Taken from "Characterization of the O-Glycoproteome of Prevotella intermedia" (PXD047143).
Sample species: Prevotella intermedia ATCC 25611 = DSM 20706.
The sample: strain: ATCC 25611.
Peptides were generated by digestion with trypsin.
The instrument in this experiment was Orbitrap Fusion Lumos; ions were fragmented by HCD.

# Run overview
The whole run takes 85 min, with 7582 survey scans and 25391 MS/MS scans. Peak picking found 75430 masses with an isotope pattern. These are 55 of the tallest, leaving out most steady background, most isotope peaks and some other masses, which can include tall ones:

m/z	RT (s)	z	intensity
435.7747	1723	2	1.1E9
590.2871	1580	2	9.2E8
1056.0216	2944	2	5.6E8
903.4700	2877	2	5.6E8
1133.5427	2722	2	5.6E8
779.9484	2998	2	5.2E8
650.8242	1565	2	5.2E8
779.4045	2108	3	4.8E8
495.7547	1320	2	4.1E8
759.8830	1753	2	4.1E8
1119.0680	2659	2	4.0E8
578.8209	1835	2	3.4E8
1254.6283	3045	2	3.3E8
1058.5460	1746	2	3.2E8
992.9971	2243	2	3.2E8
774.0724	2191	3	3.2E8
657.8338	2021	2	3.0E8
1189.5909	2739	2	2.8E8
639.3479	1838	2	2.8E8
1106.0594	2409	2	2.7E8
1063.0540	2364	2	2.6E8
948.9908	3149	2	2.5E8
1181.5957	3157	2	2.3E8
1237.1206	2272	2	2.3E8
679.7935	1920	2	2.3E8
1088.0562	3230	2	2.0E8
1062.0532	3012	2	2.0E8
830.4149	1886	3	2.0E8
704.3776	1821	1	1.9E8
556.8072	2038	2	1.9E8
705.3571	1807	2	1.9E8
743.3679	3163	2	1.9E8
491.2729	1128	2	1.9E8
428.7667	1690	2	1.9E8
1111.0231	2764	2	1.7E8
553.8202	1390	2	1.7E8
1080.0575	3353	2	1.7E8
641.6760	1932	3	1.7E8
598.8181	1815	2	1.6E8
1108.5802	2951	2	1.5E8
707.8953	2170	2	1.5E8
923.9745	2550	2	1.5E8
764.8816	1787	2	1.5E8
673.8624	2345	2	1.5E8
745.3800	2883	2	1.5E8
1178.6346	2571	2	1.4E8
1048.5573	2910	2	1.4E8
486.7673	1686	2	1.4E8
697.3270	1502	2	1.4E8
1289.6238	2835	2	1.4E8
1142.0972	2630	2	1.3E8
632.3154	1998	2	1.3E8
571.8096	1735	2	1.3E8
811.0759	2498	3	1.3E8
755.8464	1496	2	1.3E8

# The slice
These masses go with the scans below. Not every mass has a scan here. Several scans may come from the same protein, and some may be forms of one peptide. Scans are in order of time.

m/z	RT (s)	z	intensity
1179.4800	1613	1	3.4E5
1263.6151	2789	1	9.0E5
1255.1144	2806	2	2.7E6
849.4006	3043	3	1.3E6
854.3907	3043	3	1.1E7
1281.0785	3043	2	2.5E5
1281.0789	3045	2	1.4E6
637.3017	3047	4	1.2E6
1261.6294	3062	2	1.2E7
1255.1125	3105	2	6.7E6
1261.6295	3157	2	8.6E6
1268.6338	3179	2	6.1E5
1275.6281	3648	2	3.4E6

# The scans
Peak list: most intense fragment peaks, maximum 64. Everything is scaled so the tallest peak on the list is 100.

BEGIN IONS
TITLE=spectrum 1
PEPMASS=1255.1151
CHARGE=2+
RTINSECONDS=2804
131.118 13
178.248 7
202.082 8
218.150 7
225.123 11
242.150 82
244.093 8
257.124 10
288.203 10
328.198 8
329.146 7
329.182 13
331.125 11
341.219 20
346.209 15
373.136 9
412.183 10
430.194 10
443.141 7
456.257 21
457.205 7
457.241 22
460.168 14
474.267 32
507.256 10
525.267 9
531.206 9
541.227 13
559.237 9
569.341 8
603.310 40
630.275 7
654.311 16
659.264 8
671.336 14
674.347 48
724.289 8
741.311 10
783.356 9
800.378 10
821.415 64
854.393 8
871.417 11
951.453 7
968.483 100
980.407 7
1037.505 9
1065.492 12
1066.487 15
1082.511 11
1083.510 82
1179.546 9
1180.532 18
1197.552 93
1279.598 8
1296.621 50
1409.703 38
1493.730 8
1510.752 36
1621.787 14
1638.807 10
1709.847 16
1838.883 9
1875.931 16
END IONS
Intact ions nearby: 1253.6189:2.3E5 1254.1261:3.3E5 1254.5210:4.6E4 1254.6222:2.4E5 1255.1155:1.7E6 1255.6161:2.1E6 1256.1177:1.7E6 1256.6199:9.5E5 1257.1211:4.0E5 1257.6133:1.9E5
Assigned peaks: 218.15 y2, 346.21 y3, 474.27 y4, 603.31 y5, 674.35 y6, 821.42 y7, 968.48 y8, 1083.51 y9, 1197.55 y10, 1296.62 y11, 1409.70 y12, 1510.75 y13, 1638.81 y14, 1709.85 y15, 1838.88 y16, 242.15 b2, 341.22 b3, 671.34 b6, 800.38 b7, 871.42 b8, 328.20 y3-H2O, 329.18 y3-NH3, 456.26 y4-H2O, 457.24 y4-NH3, 951.45 y8-NH3, 1065.49 y9-H2O, 1066.49 y9-NH3, 1179.55 y10-H2O, 1180.53 y10-NH3, 1279.60 y11-NH3, 1493.73 y13-NH3, 1621.79 y14-NH3, 225.12 b2-NH3, 525.27 b5-NH3, 654.31 b6-NH3, 783.36 b7-NH3, 854.39 b8-NH3, 1082.51 b10-H2O, 202.08 internal-SN, 244.09 internal-NE, 257.12 internal-QQ, 329.15 internal-EAQ, 331.13 internal-SNE, 373.14 internal-NEE, 430.19 internal-VSNE, 457.21 internal-AEQQ, 460.17 internal-SNEE
Peptide matches:
* LQVSNEEAQTLVNN(deam)FFAEQQAK (0.95)

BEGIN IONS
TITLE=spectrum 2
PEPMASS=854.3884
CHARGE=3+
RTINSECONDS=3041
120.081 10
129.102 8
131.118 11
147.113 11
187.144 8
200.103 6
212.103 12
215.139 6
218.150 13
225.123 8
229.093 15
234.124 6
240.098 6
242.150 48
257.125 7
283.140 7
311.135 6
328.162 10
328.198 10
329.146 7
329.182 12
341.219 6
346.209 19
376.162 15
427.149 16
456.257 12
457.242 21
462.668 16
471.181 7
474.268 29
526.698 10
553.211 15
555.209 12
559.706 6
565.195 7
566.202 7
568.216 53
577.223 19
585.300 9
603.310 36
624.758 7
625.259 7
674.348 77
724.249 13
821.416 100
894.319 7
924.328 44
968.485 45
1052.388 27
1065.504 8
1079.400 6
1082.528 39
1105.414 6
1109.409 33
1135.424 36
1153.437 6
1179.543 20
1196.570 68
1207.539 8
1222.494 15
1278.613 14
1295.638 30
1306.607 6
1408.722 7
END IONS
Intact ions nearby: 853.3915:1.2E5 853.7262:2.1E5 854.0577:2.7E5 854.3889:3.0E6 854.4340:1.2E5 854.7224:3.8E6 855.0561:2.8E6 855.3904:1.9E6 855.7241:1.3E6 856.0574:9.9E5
Relative to scan 1, the neutral mass is about 51.93 Da heavier. The peaks in common include scan 1's b3, y2, y3, y4, y5, y6, y7 and y8.
Assigned peaks: 147.11 y1, 218.15 y2, 346.21 y3, 474.27 y4, 603.31 y5, 674.35 y6, 821.42 y7, 968.49 y8, 1082.53 y9, 1196.57 y10, 1295.64 y11, 1408.72 y12, 242.15 b2, 341.22 b3, 724.25 b6, 924.33 b8, 1052.39 b9, 1153.44 b10, 129.10 y1-H2O, 328.20 y3-H2O, 329.18 y3-NH3, 456.26 y4-H2O, 457.24 y4-NH3, 585.30 y5-H2O, 1065.50 y9-NH3, 1179.54 y10-NH3, 1278.61 y11-NH3, 225.12 b2-NH3, 1135.42 b10-H2O, 187.14 internal-TL-CO, 200.10 internal-AQ, 215.14 internal-TL, 229.09 internal-NN, 257.13 internal-QQ, 311.14 internal-EAQ-H2O, 328.16 internal-VNN, 329.15 internal-EAQ, 376.16 internal-NNF, 120.08 immonium F
Peptide matches:
* LQVSNEEAQTLVNNFFAEQQAK plus an iron(III) ion in place of three protons (+52.911 Da), site not determined (0.90)

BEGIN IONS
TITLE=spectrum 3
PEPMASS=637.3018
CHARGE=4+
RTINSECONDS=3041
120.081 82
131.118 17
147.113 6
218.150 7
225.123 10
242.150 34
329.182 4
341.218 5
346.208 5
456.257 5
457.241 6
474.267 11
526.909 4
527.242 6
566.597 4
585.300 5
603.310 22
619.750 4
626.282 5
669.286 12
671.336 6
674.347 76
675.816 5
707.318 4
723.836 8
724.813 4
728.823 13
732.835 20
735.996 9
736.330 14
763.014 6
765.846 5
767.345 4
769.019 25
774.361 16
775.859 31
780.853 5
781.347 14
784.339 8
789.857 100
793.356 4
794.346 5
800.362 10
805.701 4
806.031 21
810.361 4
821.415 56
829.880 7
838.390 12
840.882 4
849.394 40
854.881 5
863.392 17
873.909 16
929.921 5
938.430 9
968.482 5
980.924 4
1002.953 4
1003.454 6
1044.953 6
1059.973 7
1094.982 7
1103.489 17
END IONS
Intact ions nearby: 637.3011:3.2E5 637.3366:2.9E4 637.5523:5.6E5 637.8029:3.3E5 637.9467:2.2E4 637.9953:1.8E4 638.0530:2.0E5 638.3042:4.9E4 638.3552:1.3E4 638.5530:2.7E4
Assigned peaks: none made
Peptide matches: not identified

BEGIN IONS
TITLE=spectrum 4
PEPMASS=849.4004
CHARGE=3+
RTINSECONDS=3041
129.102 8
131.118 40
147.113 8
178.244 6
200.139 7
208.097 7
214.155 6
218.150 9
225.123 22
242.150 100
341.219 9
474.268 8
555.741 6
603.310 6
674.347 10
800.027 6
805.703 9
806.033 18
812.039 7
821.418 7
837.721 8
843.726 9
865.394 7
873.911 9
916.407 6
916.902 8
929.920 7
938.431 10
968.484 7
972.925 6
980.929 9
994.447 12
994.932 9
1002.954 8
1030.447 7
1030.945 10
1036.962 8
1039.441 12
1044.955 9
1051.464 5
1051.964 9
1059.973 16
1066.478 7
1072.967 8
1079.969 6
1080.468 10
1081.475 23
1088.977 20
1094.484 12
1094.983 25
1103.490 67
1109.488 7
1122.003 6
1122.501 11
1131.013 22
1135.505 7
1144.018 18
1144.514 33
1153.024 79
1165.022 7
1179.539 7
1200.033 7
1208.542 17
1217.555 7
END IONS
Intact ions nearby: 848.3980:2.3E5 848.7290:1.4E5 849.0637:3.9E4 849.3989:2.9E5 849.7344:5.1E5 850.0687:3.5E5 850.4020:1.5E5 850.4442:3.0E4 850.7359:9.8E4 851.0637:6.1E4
Compared with scan 2, the neutral mass is about 14.96 Da lighter. Recurring here: that scan's b3, y1, y2, y4, y5, y6, y7 and y8.
Assigned peaks: 147.11 y1, 218.15 y2, 474.27 y4, 603.31 y5, 674.35 y6, 821.42 y7, 968.48 y8, 938.43 y16^2+, 1002.95 y17^2+, 1059.97 y18^2+, 1103.49 y19^2+, 1153.02 y20^2+, 242.15 b2, 341.22 b3, 129.10 y1-H2O, 200.14 y2-H2O, 1179.54 y10-NH3, 929.92 y16-NH3^2+, 994.45 y17-NH3^2+, 1051.46 y18-NH3^2+, 1094.48 y19-H2O^2+, 1094.98 y19-NH3^2+, 1144.02 y20-H2O^2+, 1144.51 y20-NH3^2+, 1208.54 y21-NH3^2+, 225.12 b2-NH3, 214.16 a2, 843.73 precursor-NH3^3+, 1051.96 y18-NH3^2+ isotope
Peptide matches:
* LQVSNEEAQTLVNNFFAEQQAK and a calcium ion in place of two protons (+37.947 Da), position not fixed by the fragments (0.90)

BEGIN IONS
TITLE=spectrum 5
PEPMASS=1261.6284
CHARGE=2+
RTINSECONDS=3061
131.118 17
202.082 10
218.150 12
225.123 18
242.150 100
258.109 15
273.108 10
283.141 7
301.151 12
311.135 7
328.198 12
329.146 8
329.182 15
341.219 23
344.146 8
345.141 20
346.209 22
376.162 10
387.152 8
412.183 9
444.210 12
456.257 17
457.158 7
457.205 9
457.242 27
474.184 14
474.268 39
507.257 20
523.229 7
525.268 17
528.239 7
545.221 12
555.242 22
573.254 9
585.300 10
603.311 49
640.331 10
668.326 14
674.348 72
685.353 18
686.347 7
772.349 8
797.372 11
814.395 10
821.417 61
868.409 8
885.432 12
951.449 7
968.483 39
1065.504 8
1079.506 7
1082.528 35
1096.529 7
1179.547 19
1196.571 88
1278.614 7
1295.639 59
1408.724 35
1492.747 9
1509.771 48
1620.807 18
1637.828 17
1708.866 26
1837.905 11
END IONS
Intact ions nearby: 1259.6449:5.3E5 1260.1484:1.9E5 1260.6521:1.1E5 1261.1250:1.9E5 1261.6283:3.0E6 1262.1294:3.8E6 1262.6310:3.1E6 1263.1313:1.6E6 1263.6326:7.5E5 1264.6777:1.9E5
Compared with scan 1, the neutral mass is about 13.03 Da heavier. The peaks in common include that scan's b3, y2, y3, y4, y5, y6, y7 and y8.
Assigned peaks: 218.15 y2, 346.21 y3, 474.27 y4, 603.31 y5, 674.35 y6, 821.42 y7, 968.48 y8, 1082.53 y9, 1196.57 y10, 1295.64 y11, 1408.72 y12, 1509.77 y13, 1637.83 y14, 1708.87 y15, 1837.91 y16, 242.15 b2, 341.22 b3, 685.35 b6, 814.40 b7, 885.43 b8, 328.20 y3-H2O, 329.18 y3-NH3, 456.26 y4-H2O, 457.24 y4-NH3, 585.30 y5-H2O, 1065.50 y9-NH3, 1179.55 y10-NH3, 1278.61 y11-NH3, 1492.75 y13-NH3, 1620.81 y14-NH3, 225.12 b2-NH3, 525.27 b5-NH3, 668.33 b6-NH3, 797.37 b7-NH3, 868.41 b8-NH3, 1096.53 b10-H2O, 202.08 internal-SN, 258.11 internal-NE(me), 273.11 internal-E(me)E, 283.14 internal-VSN-H2O, 301.15 internal-VSN, 311.14 internal-EAQ-H2O, 329.15 internal-EAQ, 344.15 internal-E(me)EA, 345.14 internal-SNE(me), 376.16 internal-NNF, 387.15 internal-NE(me)E, 444.21 internal-VSNE(me), 457.21 internal-AEQQ, 474.18 internal-SNE(me)E, 523.23 internal-NNFF
Peptide matches:
* LQVSNE(me)EAQTLVNNFFAEQQAK (0.90)

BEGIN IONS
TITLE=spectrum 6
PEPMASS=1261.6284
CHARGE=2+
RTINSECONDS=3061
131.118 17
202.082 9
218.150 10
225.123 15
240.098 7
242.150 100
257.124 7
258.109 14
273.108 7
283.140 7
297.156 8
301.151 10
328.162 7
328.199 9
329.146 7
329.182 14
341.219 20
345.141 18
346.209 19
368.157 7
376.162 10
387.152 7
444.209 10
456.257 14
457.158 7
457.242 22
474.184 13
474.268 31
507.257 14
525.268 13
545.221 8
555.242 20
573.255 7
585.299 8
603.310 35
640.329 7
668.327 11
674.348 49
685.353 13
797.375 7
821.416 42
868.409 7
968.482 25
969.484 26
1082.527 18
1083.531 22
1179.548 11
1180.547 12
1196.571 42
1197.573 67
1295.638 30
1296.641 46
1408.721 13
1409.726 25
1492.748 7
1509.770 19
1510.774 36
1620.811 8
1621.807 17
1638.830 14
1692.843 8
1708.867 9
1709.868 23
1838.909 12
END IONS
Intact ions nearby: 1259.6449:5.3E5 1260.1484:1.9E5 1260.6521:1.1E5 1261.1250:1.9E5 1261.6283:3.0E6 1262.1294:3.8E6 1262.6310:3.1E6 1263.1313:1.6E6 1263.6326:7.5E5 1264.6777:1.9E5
Same precursor as scan 5 and at about the same time. Recurring here: that scan's y7, y8, y9, y10, y11, y12, y13 and y15.
Assigned peaks: 218.15 y2, 346.21 y3, 474.27 y4, 603.31 y5, 674.35 y6, 821.42 y7, 968.48 y8, 1082.53 y9, 1196.57 y10, 1295.64 y11, 1408.72 y12, 1509.77 y13, 1708.87 y15, 242.15 b2, 341.22 b3, 685.35 b6, 328.20 y3-H2O, 329.18 y3-NH3, 456.26 y4-H2O, 457.24 y4-NH3, 585.30 y5-H2O, 1179.55 y10-NH3, 1492.75 y13-NH3, 1620.81 y14-NH3, 225.12 b2-NH3, 525.27 b5-NH3, 668.33 b6-NH3, 797.38 b7-NH3, 868.41 b8-NH3, 202.08 internal-SN, 240.10 internal-NE(me)-H2O, 257.12 internal-QQ, 258.11 internal-NE(me), 273.11 internal-E(me)E, 283.14 internal-VSN-H2O, 301.15 internal-VSN, 328.16 internal-VNN, 329.15 internal-EAQ, 345.14 internal-SNE(me), 376.16 internal-NNF, 387.15 internal-NE(me)E, 444.21 internal-VSNE(me), 474.18 internal-SNE(me)E, 969.48 y8 isotope, 1083.53 y9 isotope, 1180.55 y10-NH3 isotope, 1296.64 y11 isotope
Peptide matches:
* LQVSNE(me)EAQTLVNNFFAEQQAK (0.90)

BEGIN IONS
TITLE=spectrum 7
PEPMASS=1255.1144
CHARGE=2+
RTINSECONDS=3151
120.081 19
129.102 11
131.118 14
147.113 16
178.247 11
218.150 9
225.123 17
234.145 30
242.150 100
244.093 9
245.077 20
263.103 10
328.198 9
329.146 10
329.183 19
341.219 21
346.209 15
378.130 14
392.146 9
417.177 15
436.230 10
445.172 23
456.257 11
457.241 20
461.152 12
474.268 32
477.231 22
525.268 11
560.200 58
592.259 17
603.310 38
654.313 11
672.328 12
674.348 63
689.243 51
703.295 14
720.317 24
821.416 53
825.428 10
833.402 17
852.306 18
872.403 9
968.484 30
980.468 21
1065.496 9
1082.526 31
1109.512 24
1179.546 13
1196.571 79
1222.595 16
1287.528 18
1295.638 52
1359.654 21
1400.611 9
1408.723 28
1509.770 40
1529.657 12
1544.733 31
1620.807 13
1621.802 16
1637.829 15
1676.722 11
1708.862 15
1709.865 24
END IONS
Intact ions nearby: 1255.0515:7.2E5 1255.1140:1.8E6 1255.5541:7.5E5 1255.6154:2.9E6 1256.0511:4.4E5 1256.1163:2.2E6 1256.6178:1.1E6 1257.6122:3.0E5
Same precursor as scan 1, but 6 min later. A modification may sit on another residue here, which would move the fragments between the two sites. The peaks in common include scan 1's b3, y2, y3, y4, y5, y6, y7 and y8.
Assigned peaks: 147.11 y1, 218.15 y2, 346.21 y3, 474.27 y4, 603.31 y5, 674.35 y6, 821.42 y7, 968.48 y8, 1082.53 y9, 1196.57 y10, 1295.64 y11, 1408.72 y12, 1509.77 y13, 1637.83 y14, 1708.86 y15, 242.15 b2, 341.22 b3, 872.40 b8, 129.10 y1-H2O, 328.20 y3-H2O, 329.18 y3-NH3, 456.26 y4-H2O, 457.24 y4-NH3, 1065.50 y9-NH3, 1179.55 y10-NH3, 1620.81 y14-NH3, 225.12 b2-NH3, 525.27 b5-H2O, 654.31 b6-H2O, 245.08 internal-N(deam)E, 329.15 internal-EAQ, 461.15 internal-SN(deam)EE, 120.08 immonium F, 1621.80 y14-NH3 isotope, 1709.87 y15 isotope
Peptide matches:
* LQVSN(deam)EEAQTLVNNFFAEQQAK (0.95)

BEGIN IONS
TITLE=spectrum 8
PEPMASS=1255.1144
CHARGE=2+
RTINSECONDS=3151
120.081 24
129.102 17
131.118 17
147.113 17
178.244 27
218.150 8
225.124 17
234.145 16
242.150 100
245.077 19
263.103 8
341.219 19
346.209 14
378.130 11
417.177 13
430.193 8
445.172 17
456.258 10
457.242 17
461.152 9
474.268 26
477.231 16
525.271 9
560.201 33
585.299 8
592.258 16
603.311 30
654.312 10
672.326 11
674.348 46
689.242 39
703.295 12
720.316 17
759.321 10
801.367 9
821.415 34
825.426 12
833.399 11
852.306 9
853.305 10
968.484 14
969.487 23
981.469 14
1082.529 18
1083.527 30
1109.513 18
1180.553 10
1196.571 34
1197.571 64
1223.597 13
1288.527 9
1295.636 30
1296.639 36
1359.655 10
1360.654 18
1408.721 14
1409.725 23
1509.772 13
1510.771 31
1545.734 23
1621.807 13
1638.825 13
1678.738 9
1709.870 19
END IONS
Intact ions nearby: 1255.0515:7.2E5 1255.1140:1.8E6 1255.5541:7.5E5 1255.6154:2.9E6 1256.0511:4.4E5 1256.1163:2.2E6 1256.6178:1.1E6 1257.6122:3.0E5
The same precursor as scan 7 and at about the same time. Shared peaks include that scan's y6, y7, y8, y9, y10, y11, y12 and y13.
Assigned peaks: 147.11 y1, 218.15 y2, 346.21 y3, 474.27 y4, 603.31 y5, 674.35 y6, 821.42 y7, 968.48 y8, 1082.53 y9, 1196.57 y10, 1295.64 y11, 1408.72 y12, 1509.77 y13, 242.15 b2, 341.22 b3, 672.33 b6, 801.37 b7, 129.10 y1-H2O, 456.26 y4-H2O, 457.24 y4-NH3, 585.30 y5-H2O, 225.12 b2-NH3, 525.27 b5-H2O, 654.31 b6-H2O, 1197.57 b11-NH3, 1296.64 b12-NH3, 245.08 internal-N(deam)E, 430.19 internal-QVSN(deam), 461.15 internal-SN(deam)EE, 120.08 immonium F, 1409.73 y12 isotope
Peptide matches:
* LQVSN(deam)EEAQTLVNNFFAEQQAK (0.80)
* LQVSNEEAQ(deam)TLVNNFFAEQQAK (0.05)
The fragments leave the site open.

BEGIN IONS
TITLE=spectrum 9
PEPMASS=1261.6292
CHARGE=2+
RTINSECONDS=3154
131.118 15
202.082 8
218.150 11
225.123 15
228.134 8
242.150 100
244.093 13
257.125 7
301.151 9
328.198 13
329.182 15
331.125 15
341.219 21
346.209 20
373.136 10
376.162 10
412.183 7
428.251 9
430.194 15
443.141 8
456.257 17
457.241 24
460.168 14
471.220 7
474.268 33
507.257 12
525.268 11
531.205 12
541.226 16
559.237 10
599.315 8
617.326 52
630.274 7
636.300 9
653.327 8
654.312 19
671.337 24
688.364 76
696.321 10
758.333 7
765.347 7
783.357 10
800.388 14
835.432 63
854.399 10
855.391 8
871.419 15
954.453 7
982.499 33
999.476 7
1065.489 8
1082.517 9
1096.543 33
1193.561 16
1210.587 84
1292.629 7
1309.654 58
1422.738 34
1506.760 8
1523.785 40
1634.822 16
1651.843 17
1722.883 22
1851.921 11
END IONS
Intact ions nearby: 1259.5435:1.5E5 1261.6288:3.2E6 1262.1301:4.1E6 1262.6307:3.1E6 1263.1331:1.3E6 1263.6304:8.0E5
The same precursor as scan 5, but 2 min later. A modification may sit on another residue here, which would move the fragments between the two sites. The peaks in common include that scan's b2, b3, y2, y3 and y4.
Assigned peaks: 218.15 y2, 346.21 y3, 474.27 y4, 617.33 y5, 688.36 y6, 835.43 y7, 982.50 y8, 1096.54 y9, 1210.59 y10, 1309.65 y11, 1422.74 y12, 1523.79 y13, 1651.84 y14, 1722.88 y15, 1851.92 y16, 242.15 b2, 341.22 b3, 428.25 b4, 671.34 b6, 871.42 b8, 999.48 b9, 328.20 y3-H2O, 329.18 y3-NH3, 456.26 y4-H2O, 457.24 y4-NH3, 599.32 y5-H2O, 1193.56 y10-NH3, 1292.63 y11-NH3, 1506.76 y13-NH3, 1634.82 y14-NH3, 225.12 b2-NH3, 525.27 b5-NH3, 653.33 b6-H2O, 654.31 b6-NH3, 783.36 b7-NH3, 1082.52 b10-H2O, 202.08 internal-SN, 228.13 internal-QV, 244.09 internal-NE, 257.13 internal-QQ, 301.15 internal-VSN, 331.13 internal-SNE, 373.14 internal-NEE, 376.16 internal-NNF, 430.19 internal-VSNE, 460.17 internal-SNEE, 471.22 internal-AE(me)QQ
Peptide matches:
* LQVSNEEAQTLVNNFFAE(me)QQAK (0.90)

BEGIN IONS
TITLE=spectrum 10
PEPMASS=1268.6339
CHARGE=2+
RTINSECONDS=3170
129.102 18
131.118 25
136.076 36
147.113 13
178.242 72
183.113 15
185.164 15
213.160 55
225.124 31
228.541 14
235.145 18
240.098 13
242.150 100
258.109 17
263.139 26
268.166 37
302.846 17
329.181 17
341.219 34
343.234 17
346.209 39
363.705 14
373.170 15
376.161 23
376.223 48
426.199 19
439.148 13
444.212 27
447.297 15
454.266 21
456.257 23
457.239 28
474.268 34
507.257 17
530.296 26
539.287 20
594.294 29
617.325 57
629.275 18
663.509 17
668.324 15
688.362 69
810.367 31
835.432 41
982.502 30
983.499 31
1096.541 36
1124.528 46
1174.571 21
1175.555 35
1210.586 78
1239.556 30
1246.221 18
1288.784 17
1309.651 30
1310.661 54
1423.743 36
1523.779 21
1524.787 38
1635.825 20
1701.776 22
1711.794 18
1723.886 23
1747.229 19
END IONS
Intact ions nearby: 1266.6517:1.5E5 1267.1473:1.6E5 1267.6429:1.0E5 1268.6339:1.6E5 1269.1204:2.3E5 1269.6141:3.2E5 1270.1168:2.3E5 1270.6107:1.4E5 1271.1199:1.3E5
Compared with scan 9, this peptide measures about 14.01 Da heavier. Shared peaks include that scan's y5, y6, y7, y8, y9, y10, y11 and y13.
Assigned peaks: 147.11 y1, 346.21 y3, 474.27 y4, 617.33 y5, 688.36 y6, 835.43 y7, 982.50 y8, 1096.54 y9, 1210.59 y10, 1309.65 y11, 1523.78 y13, 242.15 b2, 341.22 b3, 129.10 y1-H2O, 329.18 y3-NH3, 456.26 y4-H2O, 457.24 y4-NH3, 225.12 b2-NH3, 668.32 b6-NH3, 376.16 internal-NNF, 444.21 internal-VSNE(me), 983.50 y8 isotope
Peptide matches:
* LQVSNE(me)EAQTLVNNFFAE(me)QQAK (0.75)
* LQVSNEE(me)AQTLVNNFFAE(me)QQAK (0.10)
The fragments leave the site open.

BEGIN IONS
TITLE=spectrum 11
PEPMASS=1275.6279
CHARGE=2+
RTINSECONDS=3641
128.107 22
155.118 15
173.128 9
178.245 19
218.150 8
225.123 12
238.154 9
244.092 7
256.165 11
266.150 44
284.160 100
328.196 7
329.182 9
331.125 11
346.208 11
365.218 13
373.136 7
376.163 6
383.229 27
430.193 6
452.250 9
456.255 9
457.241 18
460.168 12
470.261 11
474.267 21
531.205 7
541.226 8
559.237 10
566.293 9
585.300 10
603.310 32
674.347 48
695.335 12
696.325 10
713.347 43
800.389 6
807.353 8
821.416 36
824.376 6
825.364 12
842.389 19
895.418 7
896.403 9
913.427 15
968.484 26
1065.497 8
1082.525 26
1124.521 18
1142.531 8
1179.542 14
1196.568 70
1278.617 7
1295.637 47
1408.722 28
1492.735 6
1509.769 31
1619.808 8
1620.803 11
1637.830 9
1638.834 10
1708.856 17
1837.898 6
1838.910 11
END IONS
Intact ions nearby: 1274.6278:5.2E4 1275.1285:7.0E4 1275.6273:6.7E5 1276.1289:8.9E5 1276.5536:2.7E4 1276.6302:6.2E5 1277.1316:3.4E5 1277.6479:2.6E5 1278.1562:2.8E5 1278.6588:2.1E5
Relative to scan 4, this peptide measures about 4.06 Da heavier. Shared peaks include that scan's y2, y4, y5, y6, y7 and y8.
Assigned peaks: 218.15 y2, 346.21 y3, 474.27 y4, 603.31 y5, 674.35 y6, 821.42 y7, 968.48 y8, 1082.53 y9, 1196.57 y10, 1295.64 y11, 1408.72 y12, 1509.77 y13, 1637.83 y14, 1708.86 y15, 1837.90 y16, 284.16 b2, 383.23 b3, 470.26 b4, 713.35 b6, 842.39 b7, 913.43 b8, 1142.53 b10, 328.20 y3-H2O, 329.18 y3-NH3, 456.26 y4-H2O, 457.24 y4-NH3, 585.30 y5-H2O, 1065.50 y9-NH3, 1179.54 y10-NH3, 1278.62 y11-NH3, 1492.74 y13-NH3, 1619.81 y14-H2O, 1620.80 y14-NH3, 266.15 b2-H2O, 365.22 b3-H2O, 452.25 b4-H2O, 566.29 b5-H2O, 695.34 b6-H2O, 696.33 b6-NH3, 824.38 b7-H2O, 825.36 b7-NH3, 895.42 b8-H2O, 896.40 b8-NH3, 1124.52 b10-H2O, 128.11 a1, 256.17 a2, 244.09 internal-NE, 331.13 internal-SNE, 373.14 internal-NEE, 376.16 internal-NNF, 430.19 internal-VSNE, 460.17 internal-SNEE, 1638.83 y14 isotope, 1838.91 y16 isotope
Peptide matches:
* (ac)-LQVSNEEAQTLVNNFFAEQQAK (0.85)

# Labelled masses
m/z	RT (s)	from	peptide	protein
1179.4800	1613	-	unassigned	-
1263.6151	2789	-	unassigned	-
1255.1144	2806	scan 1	LQVSNEEAQTLVNN(deam)FFAEQQAK	Peptidyl-prolyl cis-trans isomerase (A0A2M8TVL6)
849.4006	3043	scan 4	LQVSNEEAQTLVNNFFAEQQAK + a calcium ion in place of two protons (+37.947 Da) (site open)	Peptidyl-prolyl cis-trans isomerase (A0A2M8TVL6)
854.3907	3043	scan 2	LQVSNEEAQTLVNNFFAEQQAK with an iron(III) ion in place of three protons (+52.911 Da) (unlocalised)	Peptidyl-prolyl cis-trans isomerase (A0A2M8TVL6)
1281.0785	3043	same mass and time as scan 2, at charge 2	LQVSNEEAQTLVNNFFAEQQAK plus an iron(III) ion in place of three protons (+52.911 Da), site not determined	Peptidyl-prolyl cis-trans isomerase (A0A2M8TVL6)
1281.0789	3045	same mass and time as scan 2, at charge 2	LQVSNEEAQTLVNNFFAEQQAK with an iron(III) ion in place of three protons (+52.911 Da); the site is not settled	Peptidyl-prolyl cis-trans isomerase (A0A2M8TVL6)
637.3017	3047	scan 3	unassigned	-
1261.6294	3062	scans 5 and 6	LQVSNE(me)EAQTLVNNFFAEQQAK	Peptidyl-prolyl cis-trans isomerase (A0A2M8TVL6)
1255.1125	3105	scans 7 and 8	LQVSN(deam)EEAQTLVNNFFAEQQAK	Peptidyl-prolyl cis-trans isomerase (A0A2M8TVL6)
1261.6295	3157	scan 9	LQVSNEEAQTLVNNFFAE(me)QQAK	Peptidyl-prolyl cis-trans isomerase (A0A2M8TVL6)
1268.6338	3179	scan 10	LQVSNE(me)EAQTLVNNFFAE(me)QQAK (uncertain)	Peptidyl-prolyl cis-trans isomerase (A0A2M8TVL6), if the peptide is right
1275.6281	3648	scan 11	(ac)-LQVSNEEAQTLVNNFFAEQQAK	Peptidyl-prolyl cis-trans isomerase (A0A2M8TVL6)